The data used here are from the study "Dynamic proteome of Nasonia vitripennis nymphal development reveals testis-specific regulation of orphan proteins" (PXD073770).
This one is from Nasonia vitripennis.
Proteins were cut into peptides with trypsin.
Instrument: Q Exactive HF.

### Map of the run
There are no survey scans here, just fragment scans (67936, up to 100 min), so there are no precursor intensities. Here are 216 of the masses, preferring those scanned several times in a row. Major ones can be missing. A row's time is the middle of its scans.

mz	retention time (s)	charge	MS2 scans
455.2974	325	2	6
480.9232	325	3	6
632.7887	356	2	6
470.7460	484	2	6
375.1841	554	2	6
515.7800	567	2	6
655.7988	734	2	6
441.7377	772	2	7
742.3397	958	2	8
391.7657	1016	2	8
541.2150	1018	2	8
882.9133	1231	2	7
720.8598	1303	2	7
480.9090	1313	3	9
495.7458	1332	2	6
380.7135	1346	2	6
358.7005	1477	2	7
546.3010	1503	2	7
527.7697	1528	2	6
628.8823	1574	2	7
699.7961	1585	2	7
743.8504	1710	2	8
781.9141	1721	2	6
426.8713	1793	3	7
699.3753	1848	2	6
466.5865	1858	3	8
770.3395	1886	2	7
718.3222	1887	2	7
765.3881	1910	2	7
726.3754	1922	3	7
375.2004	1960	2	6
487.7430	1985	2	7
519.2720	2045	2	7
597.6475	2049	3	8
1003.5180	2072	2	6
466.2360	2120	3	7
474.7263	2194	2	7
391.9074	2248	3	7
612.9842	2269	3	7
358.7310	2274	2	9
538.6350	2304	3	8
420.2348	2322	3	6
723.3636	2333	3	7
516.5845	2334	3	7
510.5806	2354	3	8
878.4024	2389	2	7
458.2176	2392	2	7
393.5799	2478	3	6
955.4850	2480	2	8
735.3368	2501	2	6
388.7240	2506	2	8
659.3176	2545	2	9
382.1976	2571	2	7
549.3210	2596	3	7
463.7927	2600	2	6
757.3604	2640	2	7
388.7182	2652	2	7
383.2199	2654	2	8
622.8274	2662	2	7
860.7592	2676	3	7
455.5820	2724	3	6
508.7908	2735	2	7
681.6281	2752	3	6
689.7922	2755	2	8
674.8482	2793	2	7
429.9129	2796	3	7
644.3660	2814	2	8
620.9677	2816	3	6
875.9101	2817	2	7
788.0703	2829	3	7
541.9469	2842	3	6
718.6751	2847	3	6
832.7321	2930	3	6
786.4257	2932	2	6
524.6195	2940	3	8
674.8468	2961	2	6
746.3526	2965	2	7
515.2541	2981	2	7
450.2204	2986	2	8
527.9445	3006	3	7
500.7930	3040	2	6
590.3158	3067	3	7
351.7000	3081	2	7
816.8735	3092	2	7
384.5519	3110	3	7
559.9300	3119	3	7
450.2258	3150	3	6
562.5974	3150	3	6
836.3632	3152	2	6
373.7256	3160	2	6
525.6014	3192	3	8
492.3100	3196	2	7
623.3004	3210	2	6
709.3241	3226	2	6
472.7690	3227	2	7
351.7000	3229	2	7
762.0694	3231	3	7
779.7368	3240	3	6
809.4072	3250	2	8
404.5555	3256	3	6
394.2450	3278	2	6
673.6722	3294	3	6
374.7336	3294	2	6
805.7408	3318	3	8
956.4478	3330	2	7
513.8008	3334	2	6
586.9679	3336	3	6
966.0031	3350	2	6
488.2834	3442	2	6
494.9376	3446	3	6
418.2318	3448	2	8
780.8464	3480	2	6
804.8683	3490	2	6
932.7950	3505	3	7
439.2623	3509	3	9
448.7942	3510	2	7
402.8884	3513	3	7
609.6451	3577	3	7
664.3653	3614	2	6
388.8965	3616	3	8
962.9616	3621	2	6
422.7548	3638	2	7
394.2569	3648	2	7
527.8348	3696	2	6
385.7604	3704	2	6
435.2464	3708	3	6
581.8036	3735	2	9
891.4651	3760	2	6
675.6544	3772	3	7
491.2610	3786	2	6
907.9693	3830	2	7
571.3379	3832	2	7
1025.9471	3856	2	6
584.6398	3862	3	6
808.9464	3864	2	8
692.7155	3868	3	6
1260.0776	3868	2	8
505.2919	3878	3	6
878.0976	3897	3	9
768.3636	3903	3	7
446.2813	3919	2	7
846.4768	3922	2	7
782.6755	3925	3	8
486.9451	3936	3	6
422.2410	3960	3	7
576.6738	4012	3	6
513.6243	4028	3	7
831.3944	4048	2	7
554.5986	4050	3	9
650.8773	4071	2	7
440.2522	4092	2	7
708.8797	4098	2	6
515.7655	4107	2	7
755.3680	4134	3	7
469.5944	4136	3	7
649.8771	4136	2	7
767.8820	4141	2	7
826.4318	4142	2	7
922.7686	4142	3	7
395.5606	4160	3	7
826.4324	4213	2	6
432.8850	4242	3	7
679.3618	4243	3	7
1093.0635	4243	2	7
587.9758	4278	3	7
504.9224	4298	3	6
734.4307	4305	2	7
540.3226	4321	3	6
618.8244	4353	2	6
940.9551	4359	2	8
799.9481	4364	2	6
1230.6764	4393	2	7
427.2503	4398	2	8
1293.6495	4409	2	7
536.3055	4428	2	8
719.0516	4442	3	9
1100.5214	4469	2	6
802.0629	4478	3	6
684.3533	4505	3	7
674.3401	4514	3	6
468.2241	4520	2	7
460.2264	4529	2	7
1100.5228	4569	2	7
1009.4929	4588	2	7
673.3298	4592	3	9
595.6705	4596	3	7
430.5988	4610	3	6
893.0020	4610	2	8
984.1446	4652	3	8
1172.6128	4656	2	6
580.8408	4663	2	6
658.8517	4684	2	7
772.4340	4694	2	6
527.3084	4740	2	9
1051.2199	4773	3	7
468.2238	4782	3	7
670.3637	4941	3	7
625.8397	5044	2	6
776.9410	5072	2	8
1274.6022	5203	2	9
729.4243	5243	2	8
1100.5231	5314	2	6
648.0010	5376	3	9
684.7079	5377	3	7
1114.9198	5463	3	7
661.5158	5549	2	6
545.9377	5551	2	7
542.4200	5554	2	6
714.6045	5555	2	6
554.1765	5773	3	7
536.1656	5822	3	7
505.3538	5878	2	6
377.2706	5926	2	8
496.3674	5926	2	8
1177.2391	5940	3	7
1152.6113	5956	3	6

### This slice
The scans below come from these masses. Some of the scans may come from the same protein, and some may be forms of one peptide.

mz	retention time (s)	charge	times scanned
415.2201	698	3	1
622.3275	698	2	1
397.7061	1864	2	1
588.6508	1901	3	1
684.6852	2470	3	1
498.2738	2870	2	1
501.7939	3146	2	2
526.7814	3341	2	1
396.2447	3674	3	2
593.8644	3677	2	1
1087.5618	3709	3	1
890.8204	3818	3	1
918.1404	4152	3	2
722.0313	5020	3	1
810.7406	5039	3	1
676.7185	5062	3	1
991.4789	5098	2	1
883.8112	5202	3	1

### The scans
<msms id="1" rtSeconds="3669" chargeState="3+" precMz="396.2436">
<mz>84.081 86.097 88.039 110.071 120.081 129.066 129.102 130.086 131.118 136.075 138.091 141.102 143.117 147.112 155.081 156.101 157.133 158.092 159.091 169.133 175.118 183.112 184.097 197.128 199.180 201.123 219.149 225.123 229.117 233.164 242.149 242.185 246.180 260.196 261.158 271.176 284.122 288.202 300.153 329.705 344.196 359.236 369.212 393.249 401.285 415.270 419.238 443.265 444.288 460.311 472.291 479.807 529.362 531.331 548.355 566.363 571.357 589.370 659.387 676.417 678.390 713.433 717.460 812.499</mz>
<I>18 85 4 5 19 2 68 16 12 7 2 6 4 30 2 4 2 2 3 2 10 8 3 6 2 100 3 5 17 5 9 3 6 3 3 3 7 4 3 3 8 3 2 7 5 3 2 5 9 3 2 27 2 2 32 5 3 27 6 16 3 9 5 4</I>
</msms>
Best candidate: DLAGLKPVFVK
Assignment confidence: 0.99
Source protein: Uncharacterized protein (100123392, A0A7M7G7D5)
Fragment matches:
a2 201.123
imm(L/I) 86.097
y1-H2O 129.102
y1 147.112
y5 589.370
y9++ 479.807
imm(F) 120.081
imm(K-NH3) 84.081
b2 229.117
y1-NH3 130.086
y8++ 444.288
int(LAG) 242.149
int(PVF) 344.196
y3 393.249
y2 246.180
y3++ 197.128
int(PVFV) 443.265
y6 717.460
a1 88.039
y6++ 359.236
int(LK) 242.185
b3 300.153
int(KPVF) 472.291
int(AG) 129.066

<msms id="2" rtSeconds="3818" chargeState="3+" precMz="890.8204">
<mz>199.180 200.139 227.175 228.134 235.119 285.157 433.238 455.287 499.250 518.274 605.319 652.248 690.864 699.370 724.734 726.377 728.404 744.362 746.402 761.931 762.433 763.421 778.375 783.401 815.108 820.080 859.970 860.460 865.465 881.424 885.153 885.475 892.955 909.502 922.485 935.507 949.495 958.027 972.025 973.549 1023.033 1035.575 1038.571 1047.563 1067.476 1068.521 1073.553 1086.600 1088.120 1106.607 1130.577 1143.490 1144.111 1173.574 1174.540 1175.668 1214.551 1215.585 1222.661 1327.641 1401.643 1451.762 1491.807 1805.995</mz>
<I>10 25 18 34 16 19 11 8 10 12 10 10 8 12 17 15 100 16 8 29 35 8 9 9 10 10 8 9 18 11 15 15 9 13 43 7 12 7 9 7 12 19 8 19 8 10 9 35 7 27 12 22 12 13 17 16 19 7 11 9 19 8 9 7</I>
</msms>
Best candidate: NLGVDPEKVNISGGAIALGHPIGASGAR
Assignment confidence: 0.90
Source protein: Uncharacterized protein (100123392, A0A7M7G7D5)
Fragment matches:
y8 728.404
y10 922.485
y23++ 1086.600
b2 228.134
y12 1106.607
a2 200.139
y11 1035.575
b3 285.157
y9 865.465
int(HP) 235.119
p-NH3+++ 885.153
b15++ 726.377
y20++ 909.502
y6 518.274
y24++ 1144.111
y9++ 433.238
b5 499.250
y26+++ 815.108
b20++ 972.025
y17 1491.807
y17++ 746.402
b15 1451.762
y19++ 859.970
b14++ 690.864
y21++ 973.549
b19 1805.995
Probable second peptide in the scan: LLVEIFADHPGQSGGGGK, 2+, precursor 891.46. Ions: b2 227.175, b4 455.287, y9 744.362, y10 881.424, y13 1214.551, y14 1327.641

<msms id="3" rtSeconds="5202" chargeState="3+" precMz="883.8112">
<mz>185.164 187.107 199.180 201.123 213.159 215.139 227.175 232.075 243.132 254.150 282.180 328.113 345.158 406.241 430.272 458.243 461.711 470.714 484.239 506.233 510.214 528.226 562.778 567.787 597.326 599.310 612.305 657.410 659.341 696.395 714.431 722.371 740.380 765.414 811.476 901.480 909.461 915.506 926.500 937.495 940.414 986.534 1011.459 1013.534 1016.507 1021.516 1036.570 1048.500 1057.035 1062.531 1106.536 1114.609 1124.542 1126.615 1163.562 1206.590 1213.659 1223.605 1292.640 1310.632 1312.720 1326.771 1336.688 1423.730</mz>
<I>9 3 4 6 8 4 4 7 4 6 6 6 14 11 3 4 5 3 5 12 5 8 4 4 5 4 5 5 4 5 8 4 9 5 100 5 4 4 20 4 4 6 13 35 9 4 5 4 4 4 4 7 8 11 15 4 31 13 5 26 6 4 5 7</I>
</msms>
Best candidate: VLPDDSLPESVALVSLSDPGGAVLAAR via the M+1 peak
Assignment confidence: 0.80
Competing matches: VLPDDSLPESAVLVSLSDPGGAVLAAR via the M+1 peak, 0.05
Source protein: Phosphofurin acidic cluster sorting protein 2 (A0A7M7QGV9), if the peptide is right
Fragment matches for the first candidate:
y9 811.476
y11 1013.534
y13 1213.659
y10 926.500
b12 1223.605
y12 1126.615
y9++ 406.241
a2 185.164
b7 740.380
y8 714.431
int(PDDSL) 528.226
b2 213.159
int(PDD) 328.113
y14 1312.720
int(SL) 201.123
int(PESVA) 484.239
b13 1336.688
int(PESVAL) 597.326
y7 657.410
b7-H2O 722.371
y4 430.272
int(SV) 187.107

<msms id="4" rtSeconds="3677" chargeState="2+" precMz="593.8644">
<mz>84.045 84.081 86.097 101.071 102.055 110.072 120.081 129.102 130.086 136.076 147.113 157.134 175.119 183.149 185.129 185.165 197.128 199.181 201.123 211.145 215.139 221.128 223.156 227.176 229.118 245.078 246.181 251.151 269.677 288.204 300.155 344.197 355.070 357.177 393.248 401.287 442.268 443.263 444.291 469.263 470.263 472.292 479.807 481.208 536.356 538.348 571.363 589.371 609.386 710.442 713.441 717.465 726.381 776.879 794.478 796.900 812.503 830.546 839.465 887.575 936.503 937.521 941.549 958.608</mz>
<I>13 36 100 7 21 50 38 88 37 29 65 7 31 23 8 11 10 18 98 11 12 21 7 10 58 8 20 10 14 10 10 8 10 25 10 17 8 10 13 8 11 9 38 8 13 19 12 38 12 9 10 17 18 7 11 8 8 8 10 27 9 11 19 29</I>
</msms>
The same neutral mass as scan 1, in a different charge state and at about the same time. Recurring here: scan 1's b3, y1, y2, y3, y5, y6, y8++ and y9++.
Best candidate: DLAGLKPVFVK
Assignment confidence: 0.99
Source protein: Uncharacterized protein (100123392, A0A7M7G7D5)
Fragment matches:
imm(L/I) 86.097
a2 201.123
y1-H2O 129.102
y1 147.113
b2 229.118
imm(F) 120.081
y9++ 479.807
y5 589.371
y1-NH3 130.086
imm(K-NH3) 84.081
y9 958.608
y8 887.575
b4 357.177
y2 246.181
b9 941.549
y6 717.465
y8++ 444.291
b8 794.478
b5 470.263
int(PV) 197.128
y3 393.248
b3 300.155
int(PVFV) 443.263
int(KPVF) 472.292
int(PVF) 344.197
int(LA) 185.129
a5 442.268
y7 830.546
int(LA-CO) 157.134

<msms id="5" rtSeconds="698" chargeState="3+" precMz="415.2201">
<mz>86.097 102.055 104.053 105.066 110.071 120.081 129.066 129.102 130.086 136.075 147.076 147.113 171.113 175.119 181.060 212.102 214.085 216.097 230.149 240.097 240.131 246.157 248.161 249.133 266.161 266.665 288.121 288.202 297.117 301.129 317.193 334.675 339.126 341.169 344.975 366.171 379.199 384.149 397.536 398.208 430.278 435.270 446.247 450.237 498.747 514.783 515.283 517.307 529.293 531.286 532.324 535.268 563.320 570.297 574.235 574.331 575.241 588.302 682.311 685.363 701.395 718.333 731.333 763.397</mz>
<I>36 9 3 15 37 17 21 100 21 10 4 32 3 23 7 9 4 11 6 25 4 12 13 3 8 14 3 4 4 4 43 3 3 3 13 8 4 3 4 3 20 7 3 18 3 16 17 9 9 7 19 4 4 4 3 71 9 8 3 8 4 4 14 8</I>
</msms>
Best candidate: SQHKAEIAMTK
Assignment confidence: 0.99
Source protein: Uncharacterized protein (100123392, A0A7M7G7D5)
Fragment matches:
y1-H2O 129.102
imm(H) 110.071
imm(L/I) 86.097
y1 147.113
y1-NH3 130.086
y4 450.237
y9++ 13C 515.283
y9++ 514.783
y2 248.161
b2 216.097
imm(E) 102.055
y7 763.397
y2-H2O 230.149
y3 379.199
b5-NH3 535.268
y10-NH3++ 570.297
y5 563.320
b6++ 341.169
imm(M) 104.053
b9++ 498.747
y8++ 446.247

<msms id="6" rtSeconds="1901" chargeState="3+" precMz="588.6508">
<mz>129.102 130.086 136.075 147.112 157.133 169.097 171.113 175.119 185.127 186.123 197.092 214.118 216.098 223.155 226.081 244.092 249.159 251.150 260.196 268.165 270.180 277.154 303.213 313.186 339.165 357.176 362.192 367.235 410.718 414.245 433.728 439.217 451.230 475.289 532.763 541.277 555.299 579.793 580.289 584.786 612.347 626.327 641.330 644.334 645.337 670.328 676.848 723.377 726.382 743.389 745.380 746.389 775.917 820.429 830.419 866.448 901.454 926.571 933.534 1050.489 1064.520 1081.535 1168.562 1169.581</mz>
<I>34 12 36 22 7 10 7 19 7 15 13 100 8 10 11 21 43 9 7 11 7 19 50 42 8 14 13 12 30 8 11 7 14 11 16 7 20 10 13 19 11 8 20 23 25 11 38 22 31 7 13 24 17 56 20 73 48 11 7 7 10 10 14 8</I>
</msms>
Best candidate: VNVVALSSQPVDHDKR
Assignment confidence: 0.99
Source protein: Phosphofurin acidic cluster sorting protein 2 (A0A7M7QGV9)
Fragment matches:
b2 214.118
y7 866.448
y2 303.213
b3 313.186
y12++ 676.848
y13++ 726.382
y11++ 641.330
y4 555.299
y10++ 584.786
y1 175.119
y14++ 775.917
y9-NH3++ 532.763
a2 186.123
y10 1168.562
b2-NH3 197.092
y7++ 433.728
y5 670.328
y9-NH3 1064.520
y9 1081.535
int(SQ) 216.098
int(AL) 185.127
int(VA) 171.113
int(VVA) 270.180
y9++ 541.277
int(AL-CO) 157.133
Probable second peptide in the scan: QDLPPPDAAPR, 2+, precursor 588.81. Ions: b2 244.092, b3 357.176, y4 414.245, y6 626.327, y7 723.377, y8 820.429

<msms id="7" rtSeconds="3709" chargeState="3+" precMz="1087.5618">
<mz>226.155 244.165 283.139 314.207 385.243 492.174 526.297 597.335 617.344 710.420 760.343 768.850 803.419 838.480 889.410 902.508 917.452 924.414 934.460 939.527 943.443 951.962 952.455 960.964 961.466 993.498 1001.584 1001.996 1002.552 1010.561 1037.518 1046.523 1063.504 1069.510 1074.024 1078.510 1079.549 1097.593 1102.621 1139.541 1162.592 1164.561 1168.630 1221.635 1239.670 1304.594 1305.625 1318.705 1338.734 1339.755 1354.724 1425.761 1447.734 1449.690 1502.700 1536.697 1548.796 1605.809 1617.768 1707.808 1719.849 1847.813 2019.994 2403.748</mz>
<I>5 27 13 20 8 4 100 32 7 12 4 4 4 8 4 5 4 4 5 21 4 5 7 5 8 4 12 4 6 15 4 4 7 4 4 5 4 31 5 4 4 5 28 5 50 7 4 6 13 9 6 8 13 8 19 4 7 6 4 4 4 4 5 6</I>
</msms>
Best candidate: SLLAPPHSVVTSEETGNNSVAASATQLAPGQPK via the M+2 peak
Assignment confidence: 0.99
Source protein: Phosphofurin acidic cluster sorting protein 2 (A0A7M7QGV9)
Fragment matches:
y5 526.297
y13 1239.670
y6 597.335
y11 1097.593
y12 1168.630
y2 244.165
y9 939.527
b3 314.207
y10 1010.561
y14 1338.734
b14 1447.734
int(PGQ) 283.139
y7 710.420
b10 1001.584
b4 385.243
b19++ 13C 961.466
y15 1425.761
y8 838.480
int(PPHSVV) 617.344
b19-NH3++ 952.455
b15 1548.796
b13 1318.705
b16 1605.809
b19++ 960.964
b11 1102.621
b20 2019.994
b9 902.508
b19-H2O++ 951.962
y2-H2O 226.155
b17 1719.849
b21-NH3++ 1037.518
b20-NH3++ 1001.996
b18++ 917.452

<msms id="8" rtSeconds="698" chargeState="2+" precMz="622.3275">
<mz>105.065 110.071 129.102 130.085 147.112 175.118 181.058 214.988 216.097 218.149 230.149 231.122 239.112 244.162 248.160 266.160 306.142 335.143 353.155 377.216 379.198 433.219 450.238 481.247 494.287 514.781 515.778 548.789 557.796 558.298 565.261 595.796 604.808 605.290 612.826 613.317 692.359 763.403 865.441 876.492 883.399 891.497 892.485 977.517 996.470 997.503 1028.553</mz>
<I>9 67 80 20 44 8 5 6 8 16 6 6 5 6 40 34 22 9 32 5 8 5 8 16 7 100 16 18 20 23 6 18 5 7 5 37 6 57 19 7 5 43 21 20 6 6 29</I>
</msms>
The same neutral mass as scan 5, at another charge and at about the same time. The peaks in common include scan 5's b2, y1, y2, y3, y4, y7 and y9++.
Best candidate: SQHKAEIAMTK
Assignment confidence: 0.99
Source protein: Uncharacterized protein (100123392, A0A7M7G7D5)
Fragment matches:
y9++ 514.781
y1-H2O 129.102
imm(H) 110.071
y7 763.403
y1 147.112
y8 891.497
y2 248.160
p-H2O++ 613.317
int(HK) 266.160
b3 353.155
y9 1028.553
y1-NH3 130.085
b8 865.441
b4 481.247
b3-H2O 335.143
b2 216.097
y4 450.238
y3 379.198
y6 692.359
y2-H2O 230.149
y4-NH3 433.219

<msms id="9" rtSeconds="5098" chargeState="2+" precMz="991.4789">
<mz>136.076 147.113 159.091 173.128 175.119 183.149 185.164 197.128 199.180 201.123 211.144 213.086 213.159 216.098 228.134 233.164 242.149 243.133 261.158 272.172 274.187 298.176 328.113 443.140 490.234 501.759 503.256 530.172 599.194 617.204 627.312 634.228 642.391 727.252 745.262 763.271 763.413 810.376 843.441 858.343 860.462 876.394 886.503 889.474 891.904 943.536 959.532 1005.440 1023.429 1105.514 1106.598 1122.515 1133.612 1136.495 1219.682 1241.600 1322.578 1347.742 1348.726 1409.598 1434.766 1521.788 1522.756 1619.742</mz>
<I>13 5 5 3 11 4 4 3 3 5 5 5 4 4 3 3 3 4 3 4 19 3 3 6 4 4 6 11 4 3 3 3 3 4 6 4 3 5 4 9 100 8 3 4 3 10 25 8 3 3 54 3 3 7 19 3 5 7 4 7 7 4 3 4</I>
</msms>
Best candidate: ETDDSSQIFVPFINDVR
Assignment confidence: 0.99
Source protein: Phosphofurin acidic cluster sorting protein 2 (A0A7M7QGV9)
Fragment matches:
y7 860.462
y9 1106.598
y8 959.532
y10 1219.682
y2 274.187
y1 175.119
b5-H2O 530.172
b8-H2O 858.343
y12 1434.766
y11 1347.742
b4-H2O 443.140
y4 503.256
b7-H2O 745.262
b2-H2O 213.086
b7 763.271
y7-NH3 843.441
int(SQ) 216.098
y13 1521.788
int(IN) 228.134
int(VP) 197.128
int(IF) 261.158
int(IF-CO) 233.164
b9 1023.429
y6 763.413
b3-H2O 328.113
int(QI) 242.149
b6-H2O 617.204
Probable second peptide in the scan: LSYPLSWMEGLTDGGSNR, 2+, precursor 991.97. Ions: b2 201.123, y5 490.234, y11 1136.495, y12 1322.578, y15 1619.742

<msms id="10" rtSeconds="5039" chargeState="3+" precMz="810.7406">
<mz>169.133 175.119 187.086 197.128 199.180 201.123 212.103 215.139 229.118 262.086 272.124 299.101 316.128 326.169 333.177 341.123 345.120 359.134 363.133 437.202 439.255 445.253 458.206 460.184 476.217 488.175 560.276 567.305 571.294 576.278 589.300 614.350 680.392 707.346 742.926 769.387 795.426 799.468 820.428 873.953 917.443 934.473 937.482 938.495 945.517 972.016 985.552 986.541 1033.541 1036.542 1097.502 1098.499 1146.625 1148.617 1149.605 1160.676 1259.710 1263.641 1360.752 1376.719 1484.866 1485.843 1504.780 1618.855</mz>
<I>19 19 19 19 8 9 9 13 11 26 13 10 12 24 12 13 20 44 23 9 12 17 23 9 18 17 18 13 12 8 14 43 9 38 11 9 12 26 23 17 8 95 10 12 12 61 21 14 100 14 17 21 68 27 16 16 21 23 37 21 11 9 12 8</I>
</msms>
Best candidate: DGWEPVELQLDYWGKPALGEK
Assignment confidence: 0.99
Source protein: Phosphofurin acidic cluster sorting protein 2 (A0A7M7QGV9)
Fragment matches:
y17++ 972.016
b3 359.134
y6 614.350
y10 1148.617
y8 799.468
int(EPV) 326.169
y11 1263.641
y12 1376.719
y9 985.552
b4 488.175
y15++ 873.953
y18++ 1036.542
b3-H2O 341.123
y13 1504.780
int(PVEL) 439.255
y3 333.177
a4 460.184

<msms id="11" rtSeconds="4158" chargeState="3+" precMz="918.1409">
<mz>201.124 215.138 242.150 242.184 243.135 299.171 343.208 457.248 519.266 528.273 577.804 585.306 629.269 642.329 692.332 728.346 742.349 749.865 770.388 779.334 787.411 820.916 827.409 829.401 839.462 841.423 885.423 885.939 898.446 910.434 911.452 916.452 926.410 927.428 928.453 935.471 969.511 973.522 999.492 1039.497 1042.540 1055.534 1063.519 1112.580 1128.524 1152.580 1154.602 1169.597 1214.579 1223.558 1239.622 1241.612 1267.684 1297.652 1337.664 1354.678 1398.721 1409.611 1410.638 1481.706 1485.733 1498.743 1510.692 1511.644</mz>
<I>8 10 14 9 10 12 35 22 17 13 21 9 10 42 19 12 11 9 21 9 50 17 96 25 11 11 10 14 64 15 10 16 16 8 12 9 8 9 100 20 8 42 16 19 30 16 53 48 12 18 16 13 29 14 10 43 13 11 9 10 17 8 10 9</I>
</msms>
Best candidate: ANLKPTDVSEVIMGQGLTAGQGQNPAR
Assignment confidence: 0.99
Source protein: Uncharacterized protein (100123392, A0A7M7G7D5)
Fragment matches:
y10 999.492
y8 827.409
y9 898.446
b11 1154.602
y12 1169.597
y14 1354.678
b10 1055.534
y6 642.329
y3 343.208
b12 1267.684
y4 457.248
b11++ 577.804
y7 770.388
y11 1112.580
b10-H2O++ 519.266
b16++ 820.916
y12-NH3 1152.580
y13 1297.652
b13 1398.721
b10++ 528.273
b3 299.171
b8 839.462
int(LT) 215.138
int(LK) 242.184
y5 585.306

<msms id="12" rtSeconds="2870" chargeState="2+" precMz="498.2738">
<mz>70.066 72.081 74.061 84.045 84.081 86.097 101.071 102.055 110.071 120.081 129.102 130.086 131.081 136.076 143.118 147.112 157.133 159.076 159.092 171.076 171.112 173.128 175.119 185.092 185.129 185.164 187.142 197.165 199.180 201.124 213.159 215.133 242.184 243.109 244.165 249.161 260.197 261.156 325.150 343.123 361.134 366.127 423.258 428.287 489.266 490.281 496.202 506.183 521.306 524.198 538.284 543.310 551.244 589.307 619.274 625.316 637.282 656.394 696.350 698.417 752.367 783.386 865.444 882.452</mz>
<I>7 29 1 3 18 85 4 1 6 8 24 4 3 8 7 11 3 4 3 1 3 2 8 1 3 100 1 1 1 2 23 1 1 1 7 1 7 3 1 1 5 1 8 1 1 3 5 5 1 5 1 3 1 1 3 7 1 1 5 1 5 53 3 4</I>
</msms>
Best candidate: LVSASDYLK
Assignment confidence: 0.99
Source protein: Protein N-terminal glutamine amidohydrolase (A0A7M7GAU9)
Fragment matches:
a2 185.164
imm(L/I) 86.097
y7 783.386
imm(V) 72.081
y1-H2O 129.102
b2 213.159
imm(K-NH3) 84.081
y1 147.112
imm(Y) 136.076
y3 423.258
y5 625.316
y2 260.197
y6 696.350
int(SASD) 361.134
y8 882.452
int(SA) 159.076
y1-NH3 130.086
int(SA-CO) 131.081
y2-H2O 242.184
p-H2O++ 489.266
y4 538.284
int(SDY) 366.127

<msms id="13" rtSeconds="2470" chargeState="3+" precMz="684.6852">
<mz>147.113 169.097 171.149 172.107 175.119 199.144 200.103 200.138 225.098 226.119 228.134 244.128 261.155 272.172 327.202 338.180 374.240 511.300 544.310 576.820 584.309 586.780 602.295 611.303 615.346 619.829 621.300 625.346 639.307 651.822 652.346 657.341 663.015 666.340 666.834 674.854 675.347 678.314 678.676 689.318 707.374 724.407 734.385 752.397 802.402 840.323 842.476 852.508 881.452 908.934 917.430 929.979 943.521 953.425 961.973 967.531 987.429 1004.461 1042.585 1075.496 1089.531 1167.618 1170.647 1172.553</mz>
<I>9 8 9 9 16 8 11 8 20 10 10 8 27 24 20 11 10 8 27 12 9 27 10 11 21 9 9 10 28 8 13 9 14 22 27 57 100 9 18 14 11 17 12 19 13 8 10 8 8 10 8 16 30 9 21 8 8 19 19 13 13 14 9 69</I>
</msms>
Best candidate: HSLSVDLKPASDLNSSEPR
Assignment confidence: 0.99
Source protein: Phosphofurin acidic cluster sorting protein 2 (A0A7M7QGV9)
Fragment matches:
y11 1172.553
b6 639.307
y11++ 586.780
y2 272.172
b2 225.098
b7 752.397
y9 1004.461
p-H2O+++ 678.676
y1 175.119
y6 689.318
y10 1075.496
y7 802.402
b7-H2O 734.385
y13++ 707.374
b3 338.180
b6-H2O 621.300
y8 917.430
y9-NH3 987.429

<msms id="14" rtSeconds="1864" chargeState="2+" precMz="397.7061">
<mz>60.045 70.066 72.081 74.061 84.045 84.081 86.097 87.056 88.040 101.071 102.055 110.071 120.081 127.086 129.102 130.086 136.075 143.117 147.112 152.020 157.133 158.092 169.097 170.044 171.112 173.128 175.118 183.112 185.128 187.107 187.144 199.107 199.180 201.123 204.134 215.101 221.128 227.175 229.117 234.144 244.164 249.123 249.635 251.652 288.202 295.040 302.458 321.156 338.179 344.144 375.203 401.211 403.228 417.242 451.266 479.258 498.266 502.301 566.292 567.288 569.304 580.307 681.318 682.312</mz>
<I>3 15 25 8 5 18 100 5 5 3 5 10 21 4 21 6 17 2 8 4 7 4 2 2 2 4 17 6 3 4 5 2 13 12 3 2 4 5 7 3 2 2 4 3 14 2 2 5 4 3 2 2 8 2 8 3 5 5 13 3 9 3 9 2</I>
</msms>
Best candidate: none found

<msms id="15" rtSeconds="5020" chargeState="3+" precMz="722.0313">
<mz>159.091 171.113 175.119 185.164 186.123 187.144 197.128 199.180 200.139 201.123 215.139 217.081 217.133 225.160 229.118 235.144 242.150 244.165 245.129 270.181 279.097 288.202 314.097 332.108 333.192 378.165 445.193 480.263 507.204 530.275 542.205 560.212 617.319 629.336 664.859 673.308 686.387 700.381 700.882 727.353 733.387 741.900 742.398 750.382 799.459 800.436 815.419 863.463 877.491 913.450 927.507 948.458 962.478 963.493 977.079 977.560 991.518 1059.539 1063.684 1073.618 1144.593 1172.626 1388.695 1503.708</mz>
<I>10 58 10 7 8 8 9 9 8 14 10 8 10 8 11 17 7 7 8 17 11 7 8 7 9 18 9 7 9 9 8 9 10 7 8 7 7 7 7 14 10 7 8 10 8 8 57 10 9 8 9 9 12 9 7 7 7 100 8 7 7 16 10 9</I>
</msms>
Best candidate: AVVYDLDSELPFPTHFWK
Assignment confidence: 0.99
Source protein: Protein N-terminal glutamine amidohydrolase (A0A7M7GAU9)
Fragment matches:
y8 1059.539
b2 171.113
y6 815.419
int(VYD) 378.165
b3 270.181
y9 1172.626
int(PFPTHF) 727.353
int(DL-CO) 201.123
y7 962.478
int(YD) 279.097
int(DL) 229.118
int(PF-CO) 217.133
y11 1388.695
imm(W) 159.091
y4 617.319
int(LDSE) 445.193
y8++ 530.275
y2 333.192
int(SE) 217.081
int(PF) 245.129
int(DSE-H2O) 314.097
int(DSE) 332.108
y3 480.263

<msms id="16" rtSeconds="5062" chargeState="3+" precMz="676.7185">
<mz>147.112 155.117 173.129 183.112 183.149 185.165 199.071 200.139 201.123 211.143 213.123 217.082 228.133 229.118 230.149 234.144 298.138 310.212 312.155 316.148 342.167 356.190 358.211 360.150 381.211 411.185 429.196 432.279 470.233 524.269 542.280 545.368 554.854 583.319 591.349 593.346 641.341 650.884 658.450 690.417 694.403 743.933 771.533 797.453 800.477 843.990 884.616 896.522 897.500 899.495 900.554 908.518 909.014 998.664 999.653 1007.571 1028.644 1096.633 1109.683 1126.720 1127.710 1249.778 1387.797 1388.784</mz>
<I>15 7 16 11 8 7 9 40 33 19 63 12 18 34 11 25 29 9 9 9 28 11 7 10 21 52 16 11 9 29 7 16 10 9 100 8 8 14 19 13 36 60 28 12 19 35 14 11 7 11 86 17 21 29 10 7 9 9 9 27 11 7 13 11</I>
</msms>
Best candidate: [Acetyl]-AVESIVSGNTKPLVPLFSK
Assignment confidence: 0.99
Source protein: Protein N-terminal glutamine amidohydrolase (A0A7M7GAU9)
Fragment matches:
y5 591.349
y8 900.554
b2 213.123
y14++ 743.933
b4-H2O 411.185
y13++ 694.403
y16++ 843.990
int(VE) 229.118
int(SI) 201.123
int(VES-H2O) 298.138
b5-H2O 524.269
b3 342.167
y2 234.144
y3 381.211
y17++ 13C 909.014
int(PL) 211.143
y15++ 800.477
y17++ 908.518
int(SI-CO) 173.129
b4 429.196
y1 147.112
y12++ 650.884
y13 1387.797
y6 690.417
int(ES) 217.082
int(SI-H2O) 183.112
int(TK) 230.149
int(SGNT) 360.150
int(PLV) 310.212
int(VES) 316.148
y9 1028.644
int(ES-H2O) 199.071
int(PL-CO) 183.149
b5 542.280
int(PLF) 358.211
Probable second peptide in the scan: NLQNLLILTAIK, 2+, precursor 677.43. Ions: b2 228.133, b3 356.190, y4 432.279, b4 470.233, y5 545.368, b5 583.319, y6 658.450, y7 771.533, y8 884.616, y9 998.664, y10 1126.720

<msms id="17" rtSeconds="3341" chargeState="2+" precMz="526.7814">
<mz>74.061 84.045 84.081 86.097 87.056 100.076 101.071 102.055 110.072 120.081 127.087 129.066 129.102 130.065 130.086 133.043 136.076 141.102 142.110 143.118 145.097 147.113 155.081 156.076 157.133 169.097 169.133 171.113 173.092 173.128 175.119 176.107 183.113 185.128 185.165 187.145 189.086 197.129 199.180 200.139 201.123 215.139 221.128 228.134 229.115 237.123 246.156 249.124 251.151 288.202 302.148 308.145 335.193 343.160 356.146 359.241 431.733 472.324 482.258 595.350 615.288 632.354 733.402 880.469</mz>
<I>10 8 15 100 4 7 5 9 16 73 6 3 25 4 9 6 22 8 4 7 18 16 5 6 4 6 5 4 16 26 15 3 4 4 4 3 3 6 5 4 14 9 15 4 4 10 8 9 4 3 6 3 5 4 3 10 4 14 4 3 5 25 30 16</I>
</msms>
Best candidate: ATFTC[Carbamidomethyl]LIAR
Assignment confidence: 0.99
Source protein: Phosphofurin acidic cluster sorting protein 2 (A0A7M7QGV9)
Fragment matches:
imm(L/I) 86.097
imm(F) 120.081
y6 733.402
y5 632.354
a2 145.097
y7 880.469
b2 173.092
y1 175.119
int(TF-CO) 221.128
y4 472.324
imm(T) 74.061
y3 359.241
int(TF) 249.124
y2 246.156
b3-H2O 302.148
imm(C(cam)) 133.043
b2-H2O 155.081
int(IA-CO) 157.133
y7-H2O++ 431.733
int(IA) 185.128
y8-H2O++ 482.258

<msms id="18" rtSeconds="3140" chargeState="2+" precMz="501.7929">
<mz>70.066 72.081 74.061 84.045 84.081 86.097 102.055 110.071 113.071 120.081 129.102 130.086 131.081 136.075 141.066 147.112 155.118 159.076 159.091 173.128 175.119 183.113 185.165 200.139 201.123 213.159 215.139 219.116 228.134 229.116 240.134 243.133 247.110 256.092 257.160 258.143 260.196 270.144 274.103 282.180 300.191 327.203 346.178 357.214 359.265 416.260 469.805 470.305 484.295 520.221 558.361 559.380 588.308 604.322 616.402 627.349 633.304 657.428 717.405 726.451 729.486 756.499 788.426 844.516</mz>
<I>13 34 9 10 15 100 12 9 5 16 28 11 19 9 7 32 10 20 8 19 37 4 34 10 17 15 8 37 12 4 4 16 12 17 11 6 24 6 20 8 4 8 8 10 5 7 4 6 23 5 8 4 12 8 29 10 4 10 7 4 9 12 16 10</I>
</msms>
Best candidate: ASDLGSIVIK
Assignment confidence: 0.99
Source protein: Uncharacterized protein (100123392, A0A7M7G7D5)
Fragment matches:
imm(L/I) 86.097
imm(V) 72.081
y1 147.112
y6 616.402
y1-H2O 129.102
y2 260.196
b2 159.076
b3 274.103
a2 131.081
b3-H2O 256.092
imm(K-NH3) 84.081
y1-NH3 130.086
int(GSIV) 357.214
y8 844.516
y7 729.486
b2-H2O 141.066
int(LGS) 258.143
y3 359.265
y6-NH3++ 300.191
int(LGS-H2O) 240.134
y5 559.380

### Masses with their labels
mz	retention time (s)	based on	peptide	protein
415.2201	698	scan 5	SQHKAEIAMTK	Uncharacterized protein (A0A7M7G7D5)
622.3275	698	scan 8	SQHKAEIAMTK	Uncharacterized protein (A0A7M7G7D5)
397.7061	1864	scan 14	unlabelled	-
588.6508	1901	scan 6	VNVVALSSQPVDHDKR	Phosphofurin acidic cluster sorting protein 2 (A0A7M7QGV9)
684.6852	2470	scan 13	HSLSVDLKPASDLNSSEPR	Phosphofurin acidic cluster sorting protein 2 (A0A7M7QGV9)
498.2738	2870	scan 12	LVSASDYLK	Protein N-terminal glutamine amidohydrolase (A0A7M7GAU9)
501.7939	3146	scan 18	ASDLGSIVIK	Uncharacterized protein (A0A7M7G7D5)
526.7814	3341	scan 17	ATFTC[Carbamidomethyl]LIAR	Phosphofurin acidic cluster sorting protein 2 (A0A7M7QGV9)
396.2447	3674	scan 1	DLAGLKPVFVK	Uncharacterized protein (A0A7M7G7D5)
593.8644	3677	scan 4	DLAGLKPVFVK	Uncharacterized protein (A0A7M7G7D5)
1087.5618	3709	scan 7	SLLAPPHSVVTSEETGNNSVAASATQLAPGQPK via the M+2 peak	Phosphofurin acidic cluster sorting protein 2 (A0A7M7QGV9)
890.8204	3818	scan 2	NLGVDPEKVNISGGAIALGHPIGASGAR	Uncharacterized protein (A0A7M7G7D5)
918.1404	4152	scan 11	ANLKPTDVSEVIMGQGLTAGQGQNPAR	Uncharacterized protein (A0A7M7G7D5)
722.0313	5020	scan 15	AVVYDLDSELPFPTHFWK	Protein N-terminal glutamine amidohydrolase (A0A7M7GAU9)
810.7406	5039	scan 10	DGWEPVELQLDYWGKPALGEK	Phosphofurin acidic cluster sorting protein 2 (A0A7M7QGV9)
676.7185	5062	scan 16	[Acetyl]-AVESIVSGNTKPLVPLFSK	Protein N-terminal glutamine amidohydrolase (A0A7M7GAU9)
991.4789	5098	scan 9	ETDDSSQIFVPFINDVR	Phosphofurin acidic cluster sorting protein 2 (A0A7M7QGV9)
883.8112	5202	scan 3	VLPDDSLPESVALVSLSDPGGAVLAAR via the M+1 peak (uncertain)	Phosphofurin acidic cluster sorting protein 2 (A0A7M7QGV9), if the peptide is right

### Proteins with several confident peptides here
- Scans 1, 2, 4, 5, 8, 11 and 18: 5 peptides of Uncharacterized protein (100123392, A0A7M7G7D5). These scans cover residues 29-38, 44-70, 184-194, 229-239 and 331-358 of its 394 residues.
- Scans 6, 7, 9, 10, 13 and 17: 6 peptides of Phosphofurin acidic cluster sorting protein 2 (A0A7M7QGV9). These scans cover residues 164-179, 308-340, 431-449, 504-512, 633-649 and 704-724 of its 847 residues. Scan 3 may belong here too.
- Scans 12, 15 and 16: 3 peptides of Protein N-terminal glutamine amidohydrolase (A0A7M7GAU9). These scans cover residues 2-20, 96-113 and 135-143 of its 243 residues.